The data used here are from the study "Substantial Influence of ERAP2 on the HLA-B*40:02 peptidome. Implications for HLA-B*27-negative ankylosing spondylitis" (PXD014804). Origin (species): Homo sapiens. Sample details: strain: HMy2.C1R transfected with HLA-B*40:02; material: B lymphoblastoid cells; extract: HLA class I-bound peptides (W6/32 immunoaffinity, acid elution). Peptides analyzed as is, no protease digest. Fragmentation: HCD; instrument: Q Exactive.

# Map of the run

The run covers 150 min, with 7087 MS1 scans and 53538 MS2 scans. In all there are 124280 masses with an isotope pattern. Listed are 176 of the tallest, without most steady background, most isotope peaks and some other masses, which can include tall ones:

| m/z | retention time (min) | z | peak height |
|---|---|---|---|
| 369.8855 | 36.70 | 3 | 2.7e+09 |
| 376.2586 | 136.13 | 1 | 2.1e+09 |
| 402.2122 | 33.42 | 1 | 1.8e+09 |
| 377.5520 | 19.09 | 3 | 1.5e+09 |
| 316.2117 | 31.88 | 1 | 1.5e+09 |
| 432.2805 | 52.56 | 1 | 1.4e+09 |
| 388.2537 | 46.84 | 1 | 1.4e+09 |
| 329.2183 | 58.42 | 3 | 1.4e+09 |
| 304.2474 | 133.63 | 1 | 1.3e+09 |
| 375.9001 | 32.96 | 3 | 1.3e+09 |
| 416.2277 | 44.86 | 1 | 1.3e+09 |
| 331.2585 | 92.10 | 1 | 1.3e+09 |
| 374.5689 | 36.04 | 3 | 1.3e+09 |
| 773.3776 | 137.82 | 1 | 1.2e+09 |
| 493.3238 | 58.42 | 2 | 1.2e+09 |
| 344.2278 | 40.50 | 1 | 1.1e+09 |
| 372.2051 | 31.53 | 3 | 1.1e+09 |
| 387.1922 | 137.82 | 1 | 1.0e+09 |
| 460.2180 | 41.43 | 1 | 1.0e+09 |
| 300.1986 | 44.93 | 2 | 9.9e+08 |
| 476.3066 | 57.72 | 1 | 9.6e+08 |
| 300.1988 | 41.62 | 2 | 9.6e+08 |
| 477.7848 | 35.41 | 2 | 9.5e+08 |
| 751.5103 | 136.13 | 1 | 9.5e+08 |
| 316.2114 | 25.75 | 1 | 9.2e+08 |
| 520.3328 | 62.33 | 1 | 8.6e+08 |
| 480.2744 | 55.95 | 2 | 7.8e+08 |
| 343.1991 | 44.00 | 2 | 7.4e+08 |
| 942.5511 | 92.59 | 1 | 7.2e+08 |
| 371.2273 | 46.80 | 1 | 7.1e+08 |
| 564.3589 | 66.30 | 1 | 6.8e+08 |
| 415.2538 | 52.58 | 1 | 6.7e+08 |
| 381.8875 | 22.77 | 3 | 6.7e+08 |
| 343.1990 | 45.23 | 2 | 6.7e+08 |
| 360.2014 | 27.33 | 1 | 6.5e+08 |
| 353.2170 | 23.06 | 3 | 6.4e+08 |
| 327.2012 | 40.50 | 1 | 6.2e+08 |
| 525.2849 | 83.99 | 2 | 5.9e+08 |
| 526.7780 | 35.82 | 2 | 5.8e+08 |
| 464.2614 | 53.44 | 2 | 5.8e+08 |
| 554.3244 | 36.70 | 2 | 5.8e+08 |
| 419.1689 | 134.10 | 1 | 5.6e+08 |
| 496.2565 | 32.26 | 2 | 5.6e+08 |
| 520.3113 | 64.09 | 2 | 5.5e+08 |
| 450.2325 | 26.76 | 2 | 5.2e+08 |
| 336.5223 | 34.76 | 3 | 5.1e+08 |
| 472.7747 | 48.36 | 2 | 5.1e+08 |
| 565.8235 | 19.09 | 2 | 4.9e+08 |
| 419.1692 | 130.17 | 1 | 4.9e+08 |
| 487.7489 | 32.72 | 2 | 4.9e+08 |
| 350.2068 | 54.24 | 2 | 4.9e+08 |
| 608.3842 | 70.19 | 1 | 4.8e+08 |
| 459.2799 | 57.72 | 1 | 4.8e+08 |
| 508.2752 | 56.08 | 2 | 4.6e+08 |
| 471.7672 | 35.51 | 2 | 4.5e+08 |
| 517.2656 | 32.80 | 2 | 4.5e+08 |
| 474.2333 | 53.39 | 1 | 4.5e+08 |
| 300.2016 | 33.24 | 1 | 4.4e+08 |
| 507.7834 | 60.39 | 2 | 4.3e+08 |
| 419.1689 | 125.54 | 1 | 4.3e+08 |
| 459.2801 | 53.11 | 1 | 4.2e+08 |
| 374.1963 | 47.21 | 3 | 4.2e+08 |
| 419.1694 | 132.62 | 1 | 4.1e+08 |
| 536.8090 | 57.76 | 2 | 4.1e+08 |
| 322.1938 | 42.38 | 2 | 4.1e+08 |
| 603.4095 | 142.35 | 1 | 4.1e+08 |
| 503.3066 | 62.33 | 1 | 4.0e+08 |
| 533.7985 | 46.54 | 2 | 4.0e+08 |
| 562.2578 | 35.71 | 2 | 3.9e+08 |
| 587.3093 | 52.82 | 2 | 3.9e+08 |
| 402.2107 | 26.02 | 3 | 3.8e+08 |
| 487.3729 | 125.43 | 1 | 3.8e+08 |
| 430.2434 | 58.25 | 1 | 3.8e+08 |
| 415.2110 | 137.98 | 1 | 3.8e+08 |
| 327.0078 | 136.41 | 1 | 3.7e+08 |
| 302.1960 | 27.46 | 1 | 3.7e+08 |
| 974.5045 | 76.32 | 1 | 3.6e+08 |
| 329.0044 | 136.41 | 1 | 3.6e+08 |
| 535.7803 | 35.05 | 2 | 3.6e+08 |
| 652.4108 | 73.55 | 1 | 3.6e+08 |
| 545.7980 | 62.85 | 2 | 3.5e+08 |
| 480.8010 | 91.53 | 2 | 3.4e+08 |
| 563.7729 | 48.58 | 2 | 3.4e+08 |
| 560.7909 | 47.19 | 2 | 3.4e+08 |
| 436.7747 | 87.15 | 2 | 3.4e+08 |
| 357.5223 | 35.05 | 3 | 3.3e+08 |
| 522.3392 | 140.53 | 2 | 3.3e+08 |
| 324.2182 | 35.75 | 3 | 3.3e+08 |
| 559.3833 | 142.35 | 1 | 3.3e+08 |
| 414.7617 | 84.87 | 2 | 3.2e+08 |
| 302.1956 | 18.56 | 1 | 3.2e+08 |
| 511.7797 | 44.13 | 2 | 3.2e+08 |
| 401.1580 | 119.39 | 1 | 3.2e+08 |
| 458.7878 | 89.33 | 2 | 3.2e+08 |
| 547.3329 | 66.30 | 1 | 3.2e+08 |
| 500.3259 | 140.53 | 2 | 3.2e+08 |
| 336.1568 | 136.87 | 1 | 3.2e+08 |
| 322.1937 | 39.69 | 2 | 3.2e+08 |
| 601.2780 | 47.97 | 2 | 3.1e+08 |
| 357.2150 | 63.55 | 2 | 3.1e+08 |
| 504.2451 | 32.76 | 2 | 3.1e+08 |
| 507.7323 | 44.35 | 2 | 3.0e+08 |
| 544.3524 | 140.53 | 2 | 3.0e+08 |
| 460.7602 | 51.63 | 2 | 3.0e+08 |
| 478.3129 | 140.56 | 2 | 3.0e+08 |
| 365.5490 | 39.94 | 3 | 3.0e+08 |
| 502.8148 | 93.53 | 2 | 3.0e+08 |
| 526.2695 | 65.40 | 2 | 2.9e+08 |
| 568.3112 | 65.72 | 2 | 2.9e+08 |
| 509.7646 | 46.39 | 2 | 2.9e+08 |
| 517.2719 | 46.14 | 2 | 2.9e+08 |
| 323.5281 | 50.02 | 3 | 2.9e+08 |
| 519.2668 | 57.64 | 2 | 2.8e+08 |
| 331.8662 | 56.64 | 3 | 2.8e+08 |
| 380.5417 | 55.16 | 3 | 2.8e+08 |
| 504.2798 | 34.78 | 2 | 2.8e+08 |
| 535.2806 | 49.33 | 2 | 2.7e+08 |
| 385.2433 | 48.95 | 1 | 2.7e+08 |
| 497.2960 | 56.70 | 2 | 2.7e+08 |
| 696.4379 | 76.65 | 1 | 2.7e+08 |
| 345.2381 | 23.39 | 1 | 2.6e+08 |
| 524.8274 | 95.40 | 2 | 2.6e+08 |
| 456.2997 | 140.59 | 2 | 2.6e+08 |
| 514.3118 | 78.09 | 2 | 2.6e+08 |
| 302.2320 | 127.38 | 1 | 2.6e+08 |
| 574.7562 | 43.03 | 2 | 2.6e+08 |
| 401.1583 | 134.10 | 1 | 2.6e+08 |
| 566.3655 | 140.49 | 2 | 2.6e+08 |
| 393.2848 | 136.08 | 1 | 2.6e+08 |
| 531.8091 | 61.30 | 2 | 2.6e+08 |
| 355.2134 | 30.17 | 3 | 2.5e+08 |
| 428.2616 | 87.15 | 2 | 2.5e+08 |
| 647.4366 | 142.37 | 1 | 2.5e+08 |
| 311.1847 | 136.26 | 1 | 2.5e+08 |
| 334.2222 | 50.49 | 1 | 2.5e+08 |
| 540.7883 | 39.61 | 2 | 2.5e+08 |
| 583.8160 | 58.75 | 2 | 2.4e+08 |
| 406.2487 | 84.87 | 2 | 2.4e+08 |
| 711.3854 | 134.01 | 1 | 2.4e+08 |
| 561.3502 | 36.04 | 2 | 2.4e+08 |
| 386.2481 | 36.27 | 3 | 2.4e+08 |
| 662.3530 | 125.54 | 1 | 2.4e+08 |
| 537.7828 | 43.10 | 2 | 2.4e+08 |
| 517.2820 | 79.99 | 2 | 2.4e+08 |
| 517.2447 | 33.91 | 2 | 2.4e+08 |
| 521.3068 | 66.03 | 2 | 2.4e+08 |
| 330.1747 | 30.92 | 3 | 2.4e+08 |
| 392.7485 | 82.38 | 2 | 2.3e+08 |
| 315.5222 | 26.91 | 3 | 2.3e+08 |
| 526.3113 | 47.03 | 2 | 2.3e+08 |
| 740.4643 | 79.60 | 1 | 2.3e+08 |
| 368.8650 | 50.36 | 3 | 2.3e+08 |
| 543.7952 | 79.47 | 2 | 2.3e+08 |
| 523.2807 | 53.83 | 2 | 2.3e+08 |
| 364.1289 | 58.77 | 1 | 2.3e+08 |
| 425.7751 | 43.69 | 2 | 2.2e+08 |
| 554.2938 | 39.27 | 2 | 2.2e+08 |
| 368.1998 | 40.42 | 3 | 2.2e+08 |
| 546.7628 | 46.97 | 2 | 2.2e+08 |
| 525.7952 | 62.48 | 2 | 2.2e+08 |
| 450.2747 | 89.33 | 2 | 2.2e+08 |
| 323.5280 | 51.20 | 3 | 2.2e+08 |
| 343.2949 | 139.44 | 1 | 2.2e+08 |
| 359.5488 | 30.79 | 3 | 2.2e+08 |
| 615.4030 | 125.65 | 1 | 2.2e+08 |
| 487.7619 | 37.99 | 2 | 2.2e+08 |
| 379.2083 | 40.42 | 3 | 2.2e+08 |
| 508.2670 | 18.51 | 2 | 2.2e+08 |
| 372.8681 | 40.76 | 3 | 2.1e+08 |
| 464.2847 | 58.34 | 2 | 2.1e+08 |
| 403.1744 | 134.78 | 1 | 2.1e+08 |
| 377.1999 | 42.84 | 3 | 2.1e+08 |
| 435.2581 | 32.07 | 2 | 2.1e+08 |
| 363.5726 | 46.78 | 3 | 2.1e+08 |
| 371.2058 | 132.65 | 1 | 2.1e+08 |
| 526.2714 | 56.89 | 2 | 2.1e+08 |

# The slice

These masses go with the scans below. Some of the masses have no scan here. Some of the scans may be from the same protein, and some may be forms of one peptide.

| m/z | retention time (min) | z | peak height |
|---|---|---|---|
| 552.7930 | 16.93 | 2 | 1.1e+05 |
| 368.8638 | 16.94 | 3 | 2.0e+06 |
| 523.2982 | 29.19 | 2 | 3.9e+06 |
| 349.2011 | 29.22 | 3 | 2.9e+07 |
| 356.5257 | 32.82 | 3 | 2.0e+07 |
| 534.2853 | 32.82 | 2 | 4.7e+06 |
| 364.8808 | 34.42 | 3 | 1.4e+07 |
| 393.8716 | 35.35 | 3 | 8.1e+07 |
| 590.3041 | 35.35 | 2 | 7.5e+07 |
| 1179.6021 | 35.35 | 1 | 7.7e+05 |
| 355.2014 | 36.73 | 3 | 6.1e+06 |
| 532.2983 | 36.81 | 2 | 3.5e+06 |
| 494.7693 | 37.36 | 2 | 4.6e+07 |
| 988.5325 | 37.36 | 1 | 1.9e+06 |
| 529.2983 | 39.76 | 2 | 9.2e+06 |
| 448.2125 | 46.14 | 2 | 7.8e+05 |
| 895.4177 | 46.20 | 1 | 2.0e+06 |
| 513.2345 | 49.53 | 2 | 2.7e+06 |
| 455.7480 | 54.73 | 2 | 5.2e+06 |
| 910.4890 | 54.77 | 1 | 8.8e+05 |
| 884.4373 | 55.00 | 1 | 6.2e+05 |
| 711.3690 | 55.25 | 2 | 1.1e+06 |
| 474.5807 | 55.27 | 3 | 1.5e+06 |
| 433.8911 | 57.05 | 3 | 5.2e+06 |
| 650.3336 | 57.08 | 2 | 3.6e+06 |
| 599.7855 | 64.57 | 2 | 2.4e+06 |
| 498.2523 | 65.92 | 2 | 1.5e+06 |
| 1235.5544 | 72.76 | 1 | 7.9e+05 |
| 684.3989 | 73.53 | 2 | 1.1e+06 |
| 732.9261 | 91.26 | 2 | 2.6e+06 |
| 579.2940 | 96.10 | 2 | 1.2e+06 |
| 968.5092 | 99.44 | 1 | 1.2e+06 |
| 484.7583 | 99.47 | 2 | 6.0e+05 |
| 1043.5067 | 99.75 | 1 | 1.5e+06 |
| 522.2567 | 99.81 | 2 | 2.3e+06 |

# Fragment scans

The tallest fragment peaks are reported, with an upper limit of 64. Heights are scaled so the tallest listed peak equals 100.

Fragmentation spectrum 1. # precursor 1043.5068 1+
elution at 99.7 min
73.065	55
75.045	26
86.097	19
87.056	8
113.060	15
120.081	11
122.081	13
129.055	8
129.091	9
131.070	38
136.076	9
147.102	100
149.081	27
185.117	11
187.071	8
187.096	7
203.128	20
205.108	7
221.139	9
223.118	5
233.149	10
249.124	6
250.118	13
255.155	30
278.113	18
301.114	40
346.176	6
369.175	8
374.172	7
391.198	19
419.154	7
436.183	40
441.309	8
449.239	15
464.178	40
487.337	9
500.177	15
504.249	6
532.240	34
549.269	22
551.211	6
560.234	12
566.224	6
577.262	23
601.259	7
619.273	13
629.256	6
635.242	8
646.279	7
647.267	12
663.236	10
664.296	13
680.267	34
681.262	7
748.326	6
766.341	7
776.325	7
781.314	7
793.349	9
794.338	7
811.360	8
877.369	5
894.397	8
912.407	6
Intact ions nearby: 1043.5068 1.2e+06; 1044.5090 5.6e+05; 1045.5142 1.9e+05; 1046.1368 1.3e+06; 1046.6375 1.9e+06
First choice: GENYLSFTL
Reliability: 0.99
Not ruled out: none found
Fragment matches: 233.149 is y2, 187.071 is b2, 301.114 is b3, 464.178 is b4, 577.262 is b5, 664.296 is b6, 811.360 is b7, 912.407 is b8, 449.239 is y4-H2O, 560.234 is b5-NH3, 646.279 is b6-H2O, 647.267 is b6-NH3, 793.349 is b7-H2O, 794.338 is b7-NH3, 894.397 is b8-H2O, 436.183 is a4, 549.269 is a5, 391.198 is int NYL, 86.097 is Imm-L/I, 87.056 is Imm-N, 120.081 is Imm-F, 136.076 is Imm-Y

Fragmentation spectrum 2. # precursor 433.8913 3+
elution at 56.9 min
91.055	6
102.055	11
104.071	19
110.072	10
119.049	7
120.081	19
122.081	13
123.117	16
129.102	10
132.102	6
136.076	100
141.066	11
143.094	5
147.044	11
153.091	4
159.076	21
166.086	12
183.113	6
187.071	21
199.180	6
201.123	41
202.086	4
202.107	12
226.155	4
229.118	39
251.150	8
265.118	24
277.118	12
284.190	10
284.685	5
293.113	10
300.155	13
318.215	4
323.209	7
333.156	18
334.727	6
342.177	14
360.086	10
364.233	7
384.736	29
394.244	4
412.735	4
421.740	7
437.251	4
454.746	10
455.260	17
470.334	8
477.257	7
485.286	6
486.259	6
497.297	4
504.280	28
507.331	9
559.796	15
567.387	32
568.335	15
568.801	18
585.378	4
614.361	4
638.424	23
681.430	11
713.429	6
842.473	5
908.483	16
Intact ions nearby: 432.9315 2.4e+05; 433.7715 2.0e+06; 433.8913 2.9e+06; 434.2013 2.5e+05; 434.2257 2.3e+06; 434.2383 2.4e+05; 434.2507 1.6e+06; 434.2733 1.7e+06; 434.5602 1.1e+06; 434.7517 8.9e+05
First choice: YEVSLREKEF
Reliability: 0.90
Not ruled out: none found
Fragment matches: 166.086 is y1, 908.483 is y7, 454.746 is y7²⁺, 504.280 is y8²⁺, 568.801 is y9²⁺, 293.113 is b2, 277.118 is y2-H2O, 559.796 is y9-H2O²⁺, 265.118 is a2, 102.055 is Imm-E, 120.081 is Imm-F, 136.076 is Imm-Y
Apparently also in the isolation window: GEIILHSV [z=2] - 187.071 is b2, 300.155 is b3, 342.177 is y3, 455.260 is y4, 681.430 is y6

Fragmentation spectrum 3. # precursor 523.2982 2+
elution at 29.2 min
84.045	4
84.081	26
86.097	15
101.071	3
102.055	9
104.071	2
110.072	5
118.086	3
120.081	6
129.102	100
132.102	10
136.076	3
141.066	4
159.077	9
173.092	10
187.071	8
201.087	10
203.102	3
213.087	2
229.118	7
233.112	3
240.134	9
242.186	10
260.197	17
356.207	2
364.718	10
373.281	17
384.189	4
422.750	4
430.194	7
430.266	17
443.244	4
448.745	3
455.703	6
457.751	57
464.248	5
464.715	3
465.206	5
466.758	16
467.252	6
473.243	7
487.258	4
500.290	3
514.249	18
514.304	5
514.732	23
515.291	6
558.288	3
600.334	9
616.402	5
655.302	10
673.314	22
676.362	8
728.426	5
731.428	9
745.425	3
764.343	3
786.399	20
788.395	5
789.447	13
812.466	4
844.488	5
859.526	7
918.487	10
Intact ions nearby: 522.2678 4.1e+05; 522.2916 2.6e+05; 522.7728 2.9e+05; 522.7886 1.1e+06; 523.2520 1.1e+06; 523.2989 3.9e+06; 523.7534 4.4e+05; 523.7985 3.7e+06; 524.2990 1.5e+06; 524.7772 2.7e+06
First choice: GEKDKDLKL
Reliability: 0.99
Not ruled out: none found
Fragment matches: 132.102 is y1, 260.197 is y2, 373.281 is y3, 616.402 is y5, 731.428 is y6, 859.526 is y7, 430.266 is y7²⁺, 187.071 is b2, 430.194 is b4, 558.288 is b5, 673.314 is b6, 786.399 is b7, 457.751 is b8²⁺, 242.186 is y2-H2O, 655.302 is b6-H2O, 448.745 is b8-H2O²⁺, 159.077 is a2, 84.045 is Imm-E-H2O, 84.081 is Imm-K-NH3, 86.097 is Imm-L/I, 102.055 is Imm-E

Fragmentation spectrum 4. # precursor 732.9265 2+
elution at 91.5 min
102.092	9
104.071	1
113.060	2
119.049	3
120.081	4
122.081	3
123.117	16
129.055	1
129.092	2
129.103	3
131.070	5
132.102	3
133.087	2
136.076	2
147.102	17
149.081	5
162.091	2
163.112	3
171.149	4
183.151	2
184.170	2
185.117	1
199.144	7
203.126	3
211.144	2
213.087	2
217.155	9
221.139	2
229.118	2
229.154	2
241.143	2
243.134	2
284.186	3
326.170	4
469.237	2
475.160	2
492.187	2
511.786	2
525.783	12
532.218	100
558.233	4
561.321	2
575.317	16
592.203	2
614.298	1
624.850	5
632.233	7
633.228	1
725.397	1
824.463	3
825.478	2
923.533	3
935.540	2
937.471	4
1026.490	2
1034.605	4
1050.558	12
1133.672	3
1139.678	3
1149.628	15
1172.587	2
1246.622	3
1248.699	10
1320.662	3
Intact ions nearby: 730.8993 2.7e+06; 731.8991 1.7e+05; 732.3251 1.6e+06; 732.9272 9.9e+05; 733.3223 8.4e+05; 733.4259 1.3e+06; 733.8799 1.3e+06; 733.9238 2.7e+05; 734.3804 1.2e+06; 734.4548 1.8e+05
First choice: DPLPGRSDVLVVVV
Reliability: 0.90
Not ruled out: none found
Fragment matches: 217.155 is y2, 1139.678 is y11, 213.087 is b2, 326.170 is b3, 937.471 is b9, 469.237 is b9²⁺, 1050.558 is b10, 525.783 is b10²⁺, 1149.628 is b11, 575.317 is b11²⁺, 1248.699 is b12, 624.850 is b12²⁺, 199.144 is y2-H2O

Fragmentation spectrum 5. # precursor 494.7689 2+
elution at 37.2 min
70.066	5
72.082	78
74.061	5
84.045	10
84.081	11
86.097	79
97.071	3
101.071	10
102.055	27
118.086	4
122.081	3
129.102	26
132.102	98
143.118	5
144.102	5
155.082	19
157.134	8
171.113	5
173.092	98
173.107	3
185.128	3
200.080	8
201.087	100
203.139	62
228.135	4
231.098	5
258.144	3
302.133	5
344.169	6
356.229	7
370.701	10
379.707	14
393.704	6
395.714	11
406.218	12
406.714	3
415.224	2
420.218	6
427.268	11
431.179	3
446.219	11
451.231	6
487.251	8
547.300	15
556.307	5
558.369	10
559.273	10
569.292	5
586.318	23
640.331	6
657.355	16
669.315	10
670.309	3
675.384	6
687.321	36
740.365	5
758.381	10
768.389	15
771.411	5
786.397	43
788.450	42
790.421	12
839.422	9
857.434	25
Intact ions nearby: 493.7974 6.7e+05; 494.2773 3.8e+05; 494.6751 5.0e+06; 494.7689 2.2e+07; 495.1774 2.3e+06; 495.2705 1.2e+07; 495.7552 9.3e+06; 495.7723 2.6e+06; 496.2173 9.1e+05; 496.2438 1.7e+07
First choice: AETEKQVAL
Reliability: 0.99
Not ruled out: none found
Fragment matches: 132.102 is y1, 203.139 is y2, 788.450 is y7, 201.087 is b2, 302.133 is b3, 431.179 is b4, 559.273 is b5, 344.169 is b6²⁺, 786.397 is b7, 393.704 is b7²⁺, 857.434 is b8, 185.128 is y2-H2O, 669.315 is b6-H2O, 670.309 is b6-NH3, 768.389 is b7-H2O, 839.422 is b8-H2O, 420.218 is b8-H2O²⁺, 173.092 is a2, 143.118 is int VA-CO, 171.113 is int VA, 228.135 is int QV, 231.098 is int ET, 258.144 is int EK, 356.229 is int KQV, 427.268 is int KQVA, 487.251 is int TEKQ, 72.082 is Imm-V, 74.061 is Imm-T, 84.045 is Imm-E-H2O, 84.081 is Imm-K-NH3, 86.097 is Imm-L/I, 101.071 is Imm-Q, 102.055 is Imm-E

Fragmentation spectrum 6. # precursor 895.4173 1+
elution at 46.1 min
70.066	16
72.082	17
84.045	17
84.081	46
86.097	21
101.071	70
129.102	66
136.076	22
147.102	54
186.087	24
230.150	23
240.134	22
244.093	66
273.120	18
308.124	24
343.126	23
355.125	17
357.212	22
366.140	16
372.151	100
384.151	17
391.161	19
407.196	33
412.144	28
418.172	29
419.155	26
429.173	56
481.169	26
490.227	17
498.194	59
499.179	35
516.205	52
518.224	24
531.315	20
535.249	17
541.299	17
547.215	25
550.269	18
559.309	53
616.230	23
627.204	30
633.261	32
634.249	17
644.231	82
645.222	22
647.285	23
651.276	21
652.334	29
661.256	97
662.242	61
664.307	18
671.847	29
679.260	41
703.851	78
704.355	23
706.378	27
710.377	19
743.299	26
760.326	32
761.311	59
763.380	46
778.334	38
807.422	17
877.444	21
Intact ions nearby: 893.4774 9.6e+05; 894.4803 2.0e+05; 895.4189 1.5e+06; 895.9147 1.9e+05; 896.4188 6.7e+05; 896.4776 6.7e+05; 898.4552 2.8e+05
First choice: NEQGSYVV
Reliability: 0.99
Not ruled out: none found
Fragment matches: 652.334 is y6, 244.093 is b2, 372.151 is b3, 429.173 is b4, 516.205 is b5, 778.334 is b7, 412.144 is b4-NH3, 498.194 is b5-H2O, 499.179 is b5-NH3, 661.256 is b6-H2O, 662.242 is b6-NH3, 760.326 is b7-H2O, 761.311 is b7-NH3, 273.120 is int QGS, 308.124 is int GSY, 72.082 is Imm-V, 84.045 is Imm-E-H2O, 101.071 is Imm-Q, 136.076 is Imm-Y

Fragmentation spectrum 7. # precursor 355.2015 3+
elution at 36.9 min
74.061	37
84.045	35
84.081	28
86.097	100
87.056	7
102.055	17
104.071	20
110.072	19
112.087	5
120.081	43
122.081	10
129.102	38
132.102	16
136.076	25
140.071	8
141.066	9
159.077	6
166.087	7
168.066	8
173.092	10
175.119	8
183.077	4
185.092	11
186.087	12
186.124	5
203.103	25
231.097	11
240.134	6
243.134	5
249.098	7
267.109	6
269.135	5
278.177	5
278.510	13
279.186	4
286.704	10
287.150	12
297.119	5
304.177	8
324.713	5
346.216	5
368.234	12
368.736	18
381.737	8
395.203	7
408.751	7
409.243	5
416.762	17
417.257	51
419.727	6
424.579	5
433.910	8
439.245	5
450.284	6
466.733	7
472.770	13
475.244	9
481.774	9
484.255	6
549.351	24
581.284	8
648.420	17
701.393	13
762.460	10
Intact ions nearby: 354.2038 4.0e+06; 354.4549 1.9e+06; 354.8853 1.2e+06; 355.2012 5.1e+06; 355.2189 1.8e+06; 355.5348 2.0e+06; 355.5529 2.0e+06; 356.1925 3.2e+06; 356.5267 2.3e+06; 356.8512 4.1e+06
First choice: TEANVVRKF
Reliability: 0.99
Not ruled out: none found
Fragment matches: 166.087 is y1, 450.284 is y3, 549.351 is y4, 648.420 is y5, 324.713 is y5²⁺, 762.460 is y6, 381.737 is y6²⁺, 417.257 is y7²⁺, 481.774 is y8²⁺, 231.097 is b2, 472.770 is y8-H2O²⁺, 74.061 is a1, 203.103 is a2, 84.045 is Imm-E-H2O, 84.081 is Imm-K-NH3, 87.056 is Imm-N, 102.055 is Imm-E, 112.087 is Imm-R-NH3, 120.081 is Imm-F

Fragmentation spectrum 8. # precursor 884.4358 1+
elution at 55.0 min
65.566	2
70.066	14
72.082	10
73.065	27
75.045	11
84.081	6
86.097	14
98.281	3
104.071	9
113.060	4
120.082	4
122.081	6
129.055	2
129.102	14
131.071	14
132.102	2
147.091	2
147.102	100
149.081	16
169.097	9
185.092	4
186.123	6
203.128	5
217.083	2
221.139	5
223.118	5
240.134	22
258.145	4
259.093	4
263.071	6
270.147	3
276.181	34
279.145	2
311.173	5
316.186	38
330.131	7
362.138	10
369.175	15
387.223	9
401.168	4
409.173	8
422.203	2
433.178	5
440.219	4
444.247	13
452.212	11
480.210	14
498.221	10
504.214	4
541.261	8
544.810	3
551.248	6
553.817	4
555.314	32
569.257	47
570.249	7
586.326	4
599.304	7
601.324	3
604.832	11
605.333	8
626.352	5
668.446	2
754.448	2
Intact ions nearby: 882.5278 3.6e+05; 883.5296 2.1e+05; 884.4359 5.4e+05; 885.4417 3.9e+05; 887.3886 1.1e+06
First choice: EEAPAAPSL
Reliability: 0.99
Not ruled out: none found
Fragment matches: 132.102 is y1, 316.186 is y3, 387.223 is y4, 555.314 is y6, 626.352 is y7, 259.093 is b2, 330.131 is b3, 498.221 is b5, 569.257 is b6, 409.173 is b4-H2O, 480.210 is b5-H2O, 551.248 is b6-H2O, 541.261 is a6, 240.134 is int APA, 311.173 is int APAA, 369.175 is int EAPA, 70.066 is Imm-P, 86.097 is Imm-L/I

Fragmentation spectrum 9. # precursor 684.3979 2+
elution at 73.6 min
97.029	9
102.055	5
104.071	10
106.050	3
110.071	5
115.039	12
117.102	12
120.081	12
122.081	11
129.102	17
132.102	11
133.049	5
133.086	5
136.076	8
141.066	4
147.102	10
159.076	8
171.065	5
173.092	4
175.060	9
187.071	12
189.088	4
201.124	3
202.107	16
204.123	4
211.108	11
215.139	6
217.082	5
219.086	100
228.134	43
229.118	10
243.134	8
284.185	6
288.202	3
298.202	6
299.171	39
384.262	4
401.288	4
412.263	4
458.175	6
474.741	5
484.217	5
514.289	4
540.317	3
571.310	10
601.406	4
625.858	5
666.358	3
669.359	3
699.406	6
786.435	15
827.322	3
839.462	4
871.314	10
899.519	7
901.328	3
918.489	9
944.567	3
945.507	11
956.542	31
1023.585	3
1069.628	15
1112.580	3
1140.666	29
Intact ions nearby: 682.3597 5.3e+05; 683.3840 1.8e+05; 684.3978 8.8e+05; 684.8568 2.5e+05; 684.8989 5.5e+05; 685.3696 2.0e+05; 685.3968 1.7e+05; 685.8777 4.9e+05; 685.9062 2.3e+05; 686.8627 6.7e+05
First choice: VQALGLSKGPGLEV
Reliability: 0.99
Not ruled out: none found
Fragment matches: 514.289 is y5, 571.310 is y6, 699.406 is y7, 786.435 is y8, 899.519 is y9, 956.542 is y10, 1069.628 is y11, 1140.666 is y12, 228.134 is b2, 299.171 is b3, 625.858 is b13²⁺, 229.118 is y2-H2O, 211.108 is b2-NH3, 102.055 is Imm-E

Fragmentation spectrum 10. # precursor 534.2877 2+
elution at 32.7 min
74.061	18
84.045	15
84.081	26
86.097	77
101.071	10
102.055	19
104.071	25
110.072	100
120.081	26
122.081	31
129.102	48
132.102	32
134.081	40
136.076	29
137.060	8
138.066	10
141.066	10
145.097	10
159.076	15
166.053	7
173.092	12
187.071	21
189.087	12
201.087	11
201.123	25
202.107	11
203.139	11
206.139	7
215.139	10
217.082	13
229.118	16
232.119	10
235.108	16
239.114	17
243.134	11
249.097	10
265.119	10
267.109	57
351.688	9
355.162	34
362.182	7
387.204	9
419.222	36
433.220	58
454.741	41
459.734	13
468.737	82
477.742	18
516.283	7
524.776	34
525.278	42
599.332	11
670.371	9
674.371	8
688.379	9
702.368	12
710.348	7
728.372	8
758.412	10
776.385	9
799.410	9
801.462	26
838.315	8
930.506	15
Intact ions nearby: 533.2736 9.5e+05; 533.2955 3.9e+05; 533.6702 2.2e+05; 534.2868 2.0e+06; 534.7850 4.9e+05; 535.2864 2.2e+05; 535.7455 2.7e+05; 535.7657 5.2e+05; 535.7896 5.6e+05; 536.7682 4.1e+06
First choice: HELKGHYAI
Reliability: 0.99
Not ruled out: none found
Fragment matches: 132.102 is y1, 203.139 is y2, 688.379 is y6, 801.462 is y7, 930.506 is y8, 267.109 is b2, 702.368 is b6, 351.688 is b6²⁺, 433.220 is b7²⁺, 468.737 is b8²⁺, 249.097 is b2-H2O, 362.182 is b3-H2O, 459.734 is b8-H2O²⁺, 239.114 is a2, 674.371 is a6, 525.278 is prec-H2O²⁺, 215.139 is int EL-CO, 235.108 is int YA, 243.134 is int EL, 84.045 is Imm-E-H2O, 84.081 is Imm-K-NH3, 86.097 is Imm-L/I, 102.055 is Imm-E, 110.072 is Imm-H, 136.076 is Imm-Y

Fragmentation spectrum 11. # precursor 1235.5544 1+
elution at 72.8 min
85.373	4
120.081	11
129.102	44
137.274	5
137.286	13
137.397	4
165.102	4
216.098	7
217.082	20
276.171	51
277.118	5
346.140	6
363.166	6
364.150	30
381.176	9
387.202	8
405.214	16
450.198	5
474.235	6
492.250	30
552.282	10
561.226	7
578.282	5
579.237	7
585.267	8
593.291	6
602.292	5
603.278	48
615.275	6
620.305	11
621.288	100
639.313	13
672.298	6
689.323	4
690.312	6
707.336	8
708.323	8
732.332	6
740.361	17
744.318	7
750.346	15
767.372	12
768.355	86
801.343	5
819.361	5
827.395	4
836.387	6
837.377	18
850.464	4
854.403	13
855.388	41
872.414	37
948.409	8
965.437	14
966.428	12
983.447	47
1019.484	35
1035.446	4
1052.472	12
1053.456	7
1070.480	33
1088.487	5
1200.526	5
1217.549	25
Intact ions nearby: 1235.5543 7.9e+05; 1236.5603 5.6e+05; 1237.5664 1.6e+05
First choice: SEFKEFSQSF
Reliability: 0.99
Not ruled out: none found
Fragment matches: 381.176 is y3, 615.275 is y5, 744.318 is y6, 872.414 is y7, 1019.484 is y8, 217.082 is b2, 364.150 is b3, 492.250 is b4, 621.288 is b5, 768.355 is b6, 855.388 is b7, 983.447 is b8, 1070.480 is b9, 363.166 is y3-H2O, 450.198 is y4-H2O, 854.403 is y7-H2O, 603.278 is b5-H2O, 750.346 is b6-H2O, 837.377 is b7-H2O, 965.437 is b8-H2O, 966.428 is b8-NH3, 1052.472 is b9-H2O, 1053.456 is b9-NH3, 593.291 is a5, 740.361 is a6, 827.395 is a7, 1217.549 is prec-H2O, 216.098 is int SQ, 276.171 is int FK, 277.118 is int EF, 387.202 is int EFK-H2O, 405.214 is int EFK, 552.282 is int FKEF, 120.081 is Imm-F

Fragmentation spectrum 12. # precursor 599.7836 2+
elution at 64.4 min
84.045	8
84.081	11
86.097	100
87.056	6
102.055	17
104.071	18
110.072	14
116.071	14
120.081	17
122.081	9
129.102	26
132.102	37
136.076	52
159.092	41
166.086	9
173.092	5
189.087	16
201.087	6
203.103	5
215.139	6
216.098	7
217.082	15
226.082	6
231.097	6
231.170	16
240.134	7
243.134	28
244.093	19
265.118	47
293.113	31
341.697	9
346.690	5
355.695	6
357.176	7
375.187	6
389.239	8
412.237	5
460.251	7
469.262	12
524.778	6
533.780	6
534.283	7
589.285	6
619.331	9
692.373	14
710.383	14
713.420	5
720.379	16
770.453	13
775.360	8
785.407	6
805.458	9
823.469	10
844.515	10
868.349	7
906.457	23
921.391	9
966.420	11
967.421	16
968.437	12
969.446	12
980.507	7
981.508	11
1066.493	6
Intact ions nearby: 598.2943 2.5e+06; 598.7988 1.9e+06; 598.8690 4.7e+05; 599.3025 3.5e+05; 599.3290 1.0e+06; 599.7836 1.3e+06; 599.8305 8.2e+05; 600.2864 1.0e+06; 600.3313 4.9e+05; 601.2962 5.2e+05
First choice: YEWTTEKEL
Reliability: 0.99
Not ruled out: none found
Fragment matches: 132.102 is y1, 389.239 is y3, 619.331 is y5, 720.379 is y6, 906.457 is y7, 293.113 is b2, 243.134 is y2-H2O, 921.391 is b7-NH3, 265.118 is a2, 203.103 is int TT, 231.097 is int TE, 84.045 is Imm-E-H2O, 84.081 is Imm-K-NH3, 86.097 is Imm-L/I, 102.055 is Imm-E, 136.076 is Imm-Y, 159.092 is Imm-W

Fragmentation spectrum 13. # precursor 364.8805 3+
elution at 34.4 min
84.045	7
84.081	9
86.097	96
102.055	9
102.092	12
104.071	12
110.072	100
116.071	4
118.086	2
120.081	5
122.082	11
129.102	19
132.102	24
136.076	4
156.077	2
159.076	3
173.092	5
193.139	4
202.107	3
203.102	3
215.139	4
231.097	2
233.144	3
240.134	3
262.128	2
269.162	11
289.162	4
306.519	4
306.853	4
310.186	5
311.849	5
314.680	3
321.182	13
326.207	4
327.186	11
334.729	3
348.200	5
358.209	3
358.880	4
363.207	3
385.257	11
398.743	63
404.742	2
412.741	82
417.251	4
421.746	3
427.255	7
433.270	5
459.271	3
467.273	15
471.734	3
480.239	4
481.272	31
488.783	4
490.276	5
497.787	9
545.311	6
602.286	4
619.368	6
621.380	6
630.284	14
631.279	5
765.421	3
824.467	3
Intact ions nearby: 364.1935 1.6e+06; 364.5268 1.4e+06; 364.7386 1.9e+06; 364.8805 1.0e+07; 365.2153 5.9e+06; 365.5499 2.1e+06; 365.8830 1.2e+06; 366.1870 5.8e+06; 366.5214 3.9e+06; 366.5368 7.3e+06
First choice: RERVSPVHL
Reliability: 0.99
Not ruled out: none found
Fragment matches: 132.102 is y1, 269.162 is y2, 233.144 is y4²⁺, 314.680 is b5²⁺, 363.207 is b6²⁺, 824.467 is b7, 412.741 is b7²⁺, 481.272 is b8²⁺, 358.880 is prec-H2O³⁺, 84.045 is Imm-E-H2O, 86.097 is Imm-L/I, 102.055 is Imm-E, 110.072 is Imm-H

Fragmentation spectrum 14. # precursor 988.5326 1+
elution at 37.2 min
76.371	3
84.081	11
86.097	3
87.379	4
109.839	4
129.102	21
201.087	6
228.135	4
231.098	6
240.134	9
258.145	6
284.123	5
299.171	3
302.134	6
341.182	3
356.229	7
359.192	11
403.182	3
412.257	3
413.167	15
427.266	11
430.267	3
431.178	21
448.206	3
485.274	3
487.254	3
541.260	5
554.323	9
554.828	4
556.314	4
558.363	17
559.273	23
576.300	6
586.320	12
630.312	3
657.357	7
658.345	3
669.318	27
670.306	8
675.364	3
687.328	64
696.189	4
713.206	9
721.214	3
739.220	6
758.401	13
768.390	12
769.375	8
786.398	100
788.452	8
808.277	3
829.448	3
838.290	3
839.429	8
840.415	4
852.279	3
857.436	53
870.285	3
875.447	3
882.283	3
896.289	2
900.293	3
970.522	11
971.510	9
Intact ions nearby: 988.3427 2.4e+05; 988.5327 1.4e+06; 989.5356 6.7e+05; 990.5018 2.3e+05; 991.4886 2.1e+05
Same neutral mass as scan 5, in a different charge state and at about the same time. Shared peaks include that scan's b2, b3, b4, b5, b7, b8 and y7.
First choice: AETEKQVAL
Reliability: 0.99
Not ruled out: none found
Fragment matches: 430.267 is y4, 558.363 is y5, 788.452 is y7, 201.087 is b2, 302.134 is b3, 431.178 is b4, 559.273 is b5, 687.328 is b6, 786.398 is b7, 857.436 is b8, 412.257 is y4-H2O, 413.167 is b4-H2O, 541.260 is b5-H2O, 669.318 is b6-H2O, 670.306 is b6-NH3, 768.390 is b7-H2O, 769.375 is b7-NH3, 839.429 is b8-H2O, 840.415 is b8-NH3, 403.182 is a4, 758.401 is a7, 970.522 is prec-H2O, 971.510 is prec-NH3, 228.135 is int QV, 231.098 is int ET, 240.134 is int EK-H2O, 258.145 is int EK, 299.171 is int QVA, 341.182 is int TEK-H2O, 356.229 is int KQV, 359.192 is int TEK, 427.266 is int KQVA, 485.274 is int EKQV, 487.254 is int TEKQ, 84.081 is Imm-K-NH3, 86.097 is Imm-L/I

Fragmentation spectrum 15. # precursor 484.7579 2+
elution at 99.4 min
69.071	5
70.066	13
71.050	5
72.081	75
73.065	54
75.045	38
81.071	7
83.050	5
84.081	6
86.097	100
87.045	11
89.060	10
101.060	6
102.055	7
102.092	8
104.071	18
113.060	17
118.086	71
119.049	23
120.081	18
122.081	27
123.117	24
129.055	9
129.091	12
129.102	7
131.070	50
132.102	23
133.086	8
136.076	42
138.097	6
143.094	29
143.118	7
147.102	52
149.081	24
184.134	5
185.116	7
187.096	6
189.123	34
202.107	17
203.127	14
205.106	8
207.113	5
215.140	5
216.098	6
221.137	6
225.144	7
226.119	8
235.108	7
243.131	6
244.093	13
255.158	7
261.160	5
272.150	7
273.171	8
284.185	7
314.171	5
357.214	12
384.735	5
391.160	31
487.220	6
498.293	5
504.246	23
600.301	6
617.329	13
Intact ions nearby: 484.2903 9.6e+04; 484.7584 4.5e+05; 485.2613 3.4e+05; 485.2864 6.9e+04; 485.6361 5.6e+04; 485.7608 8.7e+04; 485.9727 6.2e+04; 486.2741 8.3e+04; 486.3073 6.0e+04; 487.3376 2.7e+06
First choice: NEFILYAV
Reliability: 0.98
Not ruled out: none found
Fragment matches: 118.086 is y1, 189.123 is y2, 244.093 is b2, 391.160 is b3, 504.246 is b4, 617.329 is b5, 487.220 is b4-NH3, 600.301 is b5-NH3, 216.098 is a2, 72.081 is Imm-V, 86.097 is Imm-L/I, 102.055 is Imm-E, 120.081 is Imm-F, 136.076 is Imm-Y

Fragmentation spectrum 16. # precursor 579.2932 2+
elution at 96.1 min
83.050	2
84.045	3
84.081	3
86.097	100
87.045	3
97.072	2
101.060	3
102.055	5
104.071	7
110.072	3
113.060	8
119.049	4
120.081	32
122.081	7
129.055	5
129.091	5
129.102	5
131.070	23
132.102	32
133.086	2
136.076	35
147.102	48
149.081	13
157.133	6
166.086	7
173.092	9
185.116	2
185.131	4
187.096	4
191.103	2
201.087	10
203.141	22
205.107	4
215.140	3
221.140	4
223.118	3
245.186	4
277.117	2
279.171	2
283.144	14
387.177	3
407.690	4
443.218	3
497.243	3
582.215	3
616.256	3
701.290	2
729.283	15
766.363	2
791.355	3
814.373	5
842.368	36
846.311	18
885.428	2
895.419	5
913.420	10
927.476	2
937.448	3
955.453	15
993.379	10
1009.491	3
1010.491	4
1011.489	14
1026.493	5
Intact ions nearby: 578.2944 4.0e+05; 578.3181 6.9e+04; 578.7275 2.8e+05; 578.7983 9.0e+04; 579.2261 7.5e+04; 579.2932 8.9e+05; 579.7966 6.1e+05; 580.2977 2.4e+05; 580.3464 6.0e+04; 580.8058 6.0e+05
First choice: AEHEDFLLAL
Reliability: 0.99
Not ruled out: none found
Fragment matches: 132.102 is y1, 203.141 is y2, 201.087 is b2, 582.215 is b5, 729.283 is b6, 842.368 is b7, 955.453 is b8, 1026.493 is b9, 937.448 is b8-H2O, 173.092 is a2, 701.290 is a6, 814.373 is a7, 84.045 is Imm-E-H2O, 86.097 is Imm-L/I, 102.055 is Imm-E, 110.072 is Imm-H, 120.081 is Imm-F

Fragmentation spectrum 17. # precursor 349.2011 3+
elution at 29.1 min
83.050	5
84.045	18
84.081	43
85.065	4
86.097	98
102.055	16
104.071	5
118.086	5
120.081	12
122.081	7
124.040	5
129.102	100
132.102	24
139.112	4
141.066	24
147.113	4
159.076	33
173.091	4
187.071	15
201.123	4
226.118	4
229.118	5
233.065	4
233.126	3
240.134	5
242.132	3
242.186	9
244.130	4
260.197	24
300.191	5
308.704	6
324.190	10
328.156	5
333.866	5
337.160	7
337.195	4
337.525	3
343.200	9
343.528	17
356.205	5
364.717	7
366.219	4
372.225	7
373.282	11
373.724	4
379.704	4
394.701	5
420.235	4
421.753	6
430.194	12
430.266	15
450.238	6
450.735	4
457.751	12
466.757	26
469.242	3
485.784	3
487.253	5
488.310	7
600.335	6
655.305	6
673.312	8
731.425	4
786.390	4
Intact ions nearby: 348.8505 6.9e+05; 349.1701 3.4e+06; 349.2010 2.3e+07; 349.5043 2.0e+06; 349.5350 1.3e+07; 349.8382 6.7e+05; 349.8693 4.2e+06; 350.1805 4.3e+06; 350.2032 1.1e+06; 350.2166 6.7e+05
Same neutral mass as scan 3, in a different charge state and at about the same time. Recurring here: that scan's b4, b6, b8²⁺, y1, y2, y3, y6 and y7²⁺.
First choice: GEKDKDLKL
Reliability: 0.99
Not ruled out: none found
Fragment matches: 132.102 is y1, 260.197 is y2, 373.282 is y3, 488.310 is y4, 308.704 is y5²⁺, 731.425 is y6, 366.219 is y6²⁺, 430.266 is y7²⁺, 187.071 is b2, 430.194 is b4, 673.312 is b6, 337.160 is b6²⁺, 457.751 is b8²⁺, 242.186 is y2-H2O, 300.191 is y5-NH3²⁺, 421.753 is y7-NH3²⁺, 485.784 is y8-H2O²⁺, 655.305 is b6-H2O, 328.156 is b6-H2O²⁺, 159.076 is a2, 343.200 is prec-H2O³⁺, 343.528 is prec-NH3³⁺, 201.123 is int DL-CO, 229.118 is int DL, 244.130 is int KD, 372.225 is int KDK, 487.253 is int KDKD, 84.045 is Imm-E-H2O, 84.081 is Imm-K-NH3, 86.097 is Imm-L/I, 102.055 is Imm-E

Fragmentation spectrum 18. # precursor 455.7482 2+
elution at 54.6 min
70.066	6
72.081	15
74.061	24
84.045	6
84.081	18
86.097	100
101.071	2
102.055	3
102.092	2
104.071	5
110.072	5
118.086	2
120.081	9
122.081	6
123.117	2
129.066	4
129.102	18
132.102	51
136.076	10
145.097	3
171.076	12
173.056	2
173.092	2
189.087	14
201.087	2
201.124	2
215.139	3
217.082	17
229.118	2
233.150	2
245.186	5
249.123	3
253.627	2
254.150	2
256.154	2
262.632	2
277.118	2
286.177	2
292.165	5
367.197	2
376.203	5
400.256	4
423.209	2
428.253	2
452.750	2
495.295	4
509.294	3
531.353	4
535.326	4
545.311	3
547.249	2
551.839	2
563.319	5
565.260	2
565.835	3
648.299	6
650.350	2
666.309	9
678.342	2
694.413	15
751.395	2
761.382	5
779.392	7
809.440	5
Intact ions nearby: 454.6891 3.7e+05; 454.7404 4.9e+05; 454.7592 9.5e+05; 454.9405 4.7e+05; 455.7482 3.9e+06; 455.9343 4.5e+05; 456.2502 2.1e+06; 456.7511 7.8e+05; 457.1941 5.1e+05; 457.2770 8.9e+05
First choice: TDYKGTLL
Reliability: 0.99
Not ruled out: none found
Fragment matches: 132.102 is y1, 245.186 is y2, 531.353 is y5, 694.413 is y6, 809.440 is y7, 217.082 is b2, 565.260 is b5, 666.309 is b6, 779.392 is b7, 547.249 is b5-H2O, 648.299 is b6-H2O, 761.382 is b7-H2O, 74.061 is a1, 189.087 is a2, 751.395 is a7, 215.139 is int TL, 292.165 is int YK, 400.256 is int KGTL, 84.081 is Imm-K-NH3, 86.097 is Imm-L/I, 136.076 is Imm-Y

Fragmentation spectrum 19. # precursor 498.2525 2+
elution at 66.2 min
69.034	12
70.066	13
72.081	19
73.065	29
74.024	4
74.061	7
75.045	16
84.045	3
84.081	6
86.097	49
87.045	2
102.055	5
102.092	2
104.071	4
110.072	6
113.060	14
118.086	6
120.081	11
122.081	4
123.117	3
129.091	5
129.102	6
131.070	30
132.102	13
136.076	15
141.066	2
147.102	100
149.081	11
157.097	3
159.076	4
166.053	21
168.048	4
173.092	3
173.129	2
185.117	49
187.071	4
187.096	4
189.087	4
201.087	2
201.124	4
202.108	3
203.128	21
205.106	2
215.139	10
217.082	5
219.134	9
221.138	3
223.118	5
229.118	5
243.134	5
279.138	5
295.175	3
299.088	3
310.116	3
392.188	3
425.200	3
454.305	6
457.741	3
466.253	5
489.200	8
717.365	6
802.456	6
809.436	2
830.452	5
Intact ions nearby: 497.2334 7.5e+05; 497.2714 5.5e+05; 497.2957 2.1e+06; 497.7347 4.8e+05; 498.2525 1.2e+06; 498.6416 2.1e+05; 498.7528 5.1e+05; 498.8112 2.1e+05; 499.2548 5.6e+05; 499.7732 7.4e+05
First choice: GEIRFNLM[Oxidation]
Reliability: 0.80
Not ruled out: EVARFNLM[Oxidation] (0.10); none of these (0.10)
The evidence is split between these peptides.
Fragment matches (best match): 166.053 is y1, 279.138 is y2, 809.436 is y6, 187.071 is b2, 717.365 is b6, 830.452 is b7, 215.139 is y2-CH4SO, 159.076 is a2, 802.456 is a7, 466.253 is prec-CH4SO²⁺, 84.045 is Imm-E-H2O, 86.097 is Imm-L/I, 102.055 is Imm-E, 120.081 is Imm-F

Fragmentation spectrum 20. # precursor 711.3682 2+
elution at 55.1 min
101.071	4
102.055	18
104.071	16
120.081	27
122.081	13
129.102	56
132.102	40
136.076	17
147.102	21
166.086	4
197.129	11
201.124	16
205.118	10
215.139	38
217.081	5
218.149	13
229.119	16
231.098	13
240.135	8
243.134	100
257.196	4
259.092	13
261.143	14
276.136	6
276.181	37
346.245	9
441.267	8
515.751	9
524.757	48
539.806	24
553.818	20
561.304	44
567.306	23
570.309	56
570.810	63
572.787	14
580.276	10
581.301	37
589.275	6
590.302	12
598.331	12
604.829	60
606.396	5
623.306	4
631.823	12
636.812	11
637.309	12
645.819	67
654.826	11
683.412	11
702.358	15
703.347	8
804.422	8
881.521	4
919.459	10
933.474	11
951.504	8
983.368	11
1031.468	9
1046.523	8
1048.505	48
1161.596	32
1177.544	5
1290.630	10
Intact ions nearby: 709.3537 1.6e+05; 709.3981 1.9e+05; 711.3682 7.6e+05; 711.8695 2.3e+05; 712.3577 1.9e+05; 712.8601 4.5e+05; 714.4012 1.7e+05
First choice: LEKRYNEDLEL
Reliability: 0.99
Not ruled out: none found
Fragment matches: 132.102 is y1, 261.143 is y2, 590.302 is y9²⁺, 654.826 is y10²⁺, 243.134 is b2, 933.474 is b7, 1048.505 is b8, 524.757 is b8²⁺, 1161.596 is b9, 581.301 is b9²⁺, 1290.630 is b10, 645.819 is b10²⁺, 1031.468 is b8-NH3, 515.751 is b8-H2O²⁺, 572.787 is b9-NH3²⁺, 636.812 is b10-H2O²⁺, 637.309 is b10-NH3²⁺, 215.139 is a2, 702.358 is prec-H2O²⁺, 201.124 is int DL-CO, 229.119 is int DL, 102.055 is Imm-E, 136.076 is Imm-Y

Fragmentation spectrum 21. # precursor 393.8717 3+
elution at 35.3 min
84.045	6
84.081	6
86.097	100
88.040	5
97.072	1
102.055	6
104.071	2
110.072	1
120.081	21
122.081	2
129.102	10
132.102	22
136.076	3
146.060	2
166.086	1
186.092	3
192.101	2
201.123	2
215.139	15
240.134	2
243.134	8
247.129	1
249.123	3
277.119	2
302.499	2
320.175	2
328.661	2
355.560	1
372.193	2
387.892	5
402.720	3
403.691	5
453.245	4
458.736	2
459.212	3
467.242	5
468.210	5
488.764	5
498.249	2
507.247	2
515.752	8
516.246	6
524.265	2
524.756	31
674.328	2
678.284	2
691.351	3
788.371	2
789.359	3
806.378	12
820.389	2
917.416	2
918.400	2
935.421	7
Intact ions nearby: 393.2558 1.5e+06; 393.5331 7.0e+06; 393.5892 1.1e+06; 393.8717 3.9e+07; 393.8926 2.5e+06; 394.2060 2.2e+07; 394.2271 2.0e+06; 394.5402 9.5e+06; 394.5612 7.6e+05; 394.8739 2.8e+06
Relative to scan 20, this peptide measures about 242.13 Da lighter. The peaks in common include that scan's b2, b8²⁺ and y1.
First choice: LEKRYNEDL
Reliability: 0.95
Not ruled out: none found
Fragment matches: 132.102 is y1, 247.129 is y2, 243.134 is b2, 402.720 is b6²⁺, 467.242 is b7²⁺, 524.756 is b8²⁺, 515.752 is b8-H2O²⁺, 516.246 is b8-NH3²⁺, 215.139 is a2, 84.045 is Imm-E-H2O, 84.081 is Imm-K-NH3, 86.097 is Imm-L/I, 88.040 is Imm-D, 102.055 is Imm-E, 136.076 is Imm-Y

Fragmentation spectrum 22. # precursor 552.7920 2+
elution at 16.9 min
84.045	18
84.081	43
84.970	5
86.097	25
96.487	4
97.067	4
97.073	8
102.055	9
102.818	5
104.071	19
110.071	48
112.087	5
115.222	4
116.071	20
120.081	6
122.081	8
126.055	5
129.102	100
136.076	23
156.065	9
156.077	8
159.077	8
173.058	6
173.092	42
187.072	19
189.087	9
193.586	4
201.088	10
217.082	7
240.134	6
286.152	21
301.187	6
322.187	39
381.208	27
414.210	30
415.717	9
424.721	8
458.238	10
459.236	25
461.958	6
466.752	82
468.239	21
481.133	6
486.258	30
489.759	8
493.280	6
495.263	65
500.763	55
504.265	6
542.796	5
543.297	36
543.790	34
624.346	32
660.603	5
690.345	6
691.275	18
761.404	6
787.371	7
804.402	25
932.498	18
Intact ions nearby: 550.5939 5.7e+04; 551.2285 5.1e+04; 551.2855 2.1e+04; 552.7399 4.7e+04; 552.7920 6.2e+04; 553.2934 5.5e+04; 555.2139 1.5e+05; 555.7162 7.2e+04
First choice: REKEFNKGP
Reliability: 0.99
Not ruled out: none found
Fragment matches: 116.071 is y1, 173.092 is y2, 301.187 is y3, 286.152 is b2, 804.402 is b6, 932.498 is b7, 466.752 is b7²⁺, 495.263 is b8²⁺, 787.371 is b6-NH3, 458.238 is b7-NH3²⁺, 486.258 is b8-H2O²⁺, 543.790 is prec-H2O²⁺, 84.045 is Imm-E-H2O, 84.081 is Imm-K-NH3, 102.055 is Imm-E, 112.087 is Imm-R-NH3, 120.081 is Imm-F

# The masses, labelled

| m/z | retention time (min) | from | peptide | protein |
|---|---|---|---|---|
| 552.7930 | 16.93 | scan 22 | REKEFNKGP | DDB1 |
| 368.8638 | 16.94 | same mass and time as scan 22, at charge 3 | REKEFNKGP | DDB1 |
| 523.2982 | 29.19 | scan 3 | GEKDKDLKL | DENND5B |
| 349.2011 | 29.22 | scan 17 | GEKDKDLKL | DENND5B |
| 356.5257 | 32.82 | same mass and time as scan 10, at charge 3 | HELKGHYAI | RNF216 |
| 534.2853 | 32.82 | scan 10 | HELKGHYAI | RNF216 |
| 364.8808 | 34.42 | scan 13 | RERVSPVHL | APOL3 |
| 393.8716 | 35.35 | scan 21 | LEKRYNEDL | PSMA2 |
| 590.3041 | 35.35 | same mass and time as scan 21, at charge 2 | LEKRYNEDL | PSMA2 |
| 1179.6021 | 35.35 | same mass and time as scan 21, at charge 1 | LEKRYNEDL | PSMA2 |
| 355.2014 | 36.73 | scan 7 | TEANVVRKF | QSOX1 |
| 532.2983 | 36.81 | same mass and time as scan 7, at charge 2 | TEANVVRKF | QSOX1 |
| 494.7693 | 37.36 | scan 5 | AETEKQVAL | FHOD1 |
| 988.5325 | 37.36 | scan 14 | AETEKQVAL | FHOD1 |
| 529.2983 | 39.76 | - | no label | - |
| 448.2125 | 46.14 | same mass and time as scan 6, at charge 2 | NEQGSYVV | DDB1 |
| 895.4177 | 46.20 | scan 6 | NEQGSYVV | DDB1 |
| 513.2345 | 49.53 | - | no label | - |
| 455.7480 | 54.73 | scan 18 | TDYKGTLL | TIPRL |
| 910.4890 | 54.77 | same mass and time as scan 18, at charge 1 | TDYKGTLL | TIPRL |
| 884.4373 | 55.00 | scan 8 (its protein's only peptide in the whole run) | EEAPAAPSL | MICALL1 (rests on one peptide) |
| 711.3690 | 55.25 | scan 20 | LEKRYNEDLEL | PSMA2 |
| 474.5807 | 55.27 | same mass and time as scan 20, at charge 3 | LEKRYNEDLEL | PSMA2 |
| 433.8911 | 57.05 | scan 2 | YEVSLREKEF | DDB1 |
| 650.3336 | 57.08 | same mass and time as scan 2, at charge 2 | YEVSLREKEF | DDB1 |
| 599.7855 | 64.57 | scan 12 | YEWTTEKEL | DDB1 |
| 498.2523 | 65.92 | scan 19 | GEIRFNLM[Oxidation] (uncertain) | UCHL5, if the peptide is right |
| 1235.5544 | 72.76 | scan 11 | SEFKEFSQSF | UCHL5 |
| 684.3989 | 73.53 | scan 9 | VQALGLSKGPGLEV | FHOD1 |
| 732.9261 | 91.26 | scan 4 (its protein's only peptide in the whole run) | DPLPGRSDVLVVVV | GGA1 (rests on one peptide) |
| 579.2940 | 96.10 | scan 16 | AEHEDFLLAL | RNF216 |
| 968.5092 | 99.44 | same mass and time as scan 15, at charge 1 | NEFILYAV | SORL1 |
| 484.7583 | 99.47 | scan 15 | NEFILYAV | SORL1 |
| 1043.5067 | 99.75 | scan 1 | GENYLSFTL | SORL1 |
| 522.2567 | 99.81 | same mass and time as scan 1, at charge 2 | GENYLSFTL | SORL1 |

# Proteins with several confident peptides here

- Scans 1 and 15: 2 peptides of Sortilin-related receptor (SORL1, Q92673). These scans cover residues 758-765 and 1759-1767 of its 2214 residues.
- Scans 2, 6, 12 and 22: 4 peptides of DNA damage-binding protein 1 (DDB1, Q16531). These scans cover residues 193-206, 341-348 and 891-899 of its 1140 residues.
- Scans 5, 9 and 14: 2 peptides of FH1/FH2 domain-containing protein 1 (FHOD1, Q9Y613). These scans cover residues 450-458 and 1151-1164 of its 1164 residues.
- Scans 10 and 16: 2 peptides of E3 ubiquitin-protein ligase RNF216 (RNF216, Q9NWF9). These scans cover residues 395-403 and 490-499 of its 866 residues.
- Scans 20 and 21: 2 peptides of Proteasome subunit alpha type-2 (PSMA2, P25787). These scans cover residues 174-184 of its 234 residues.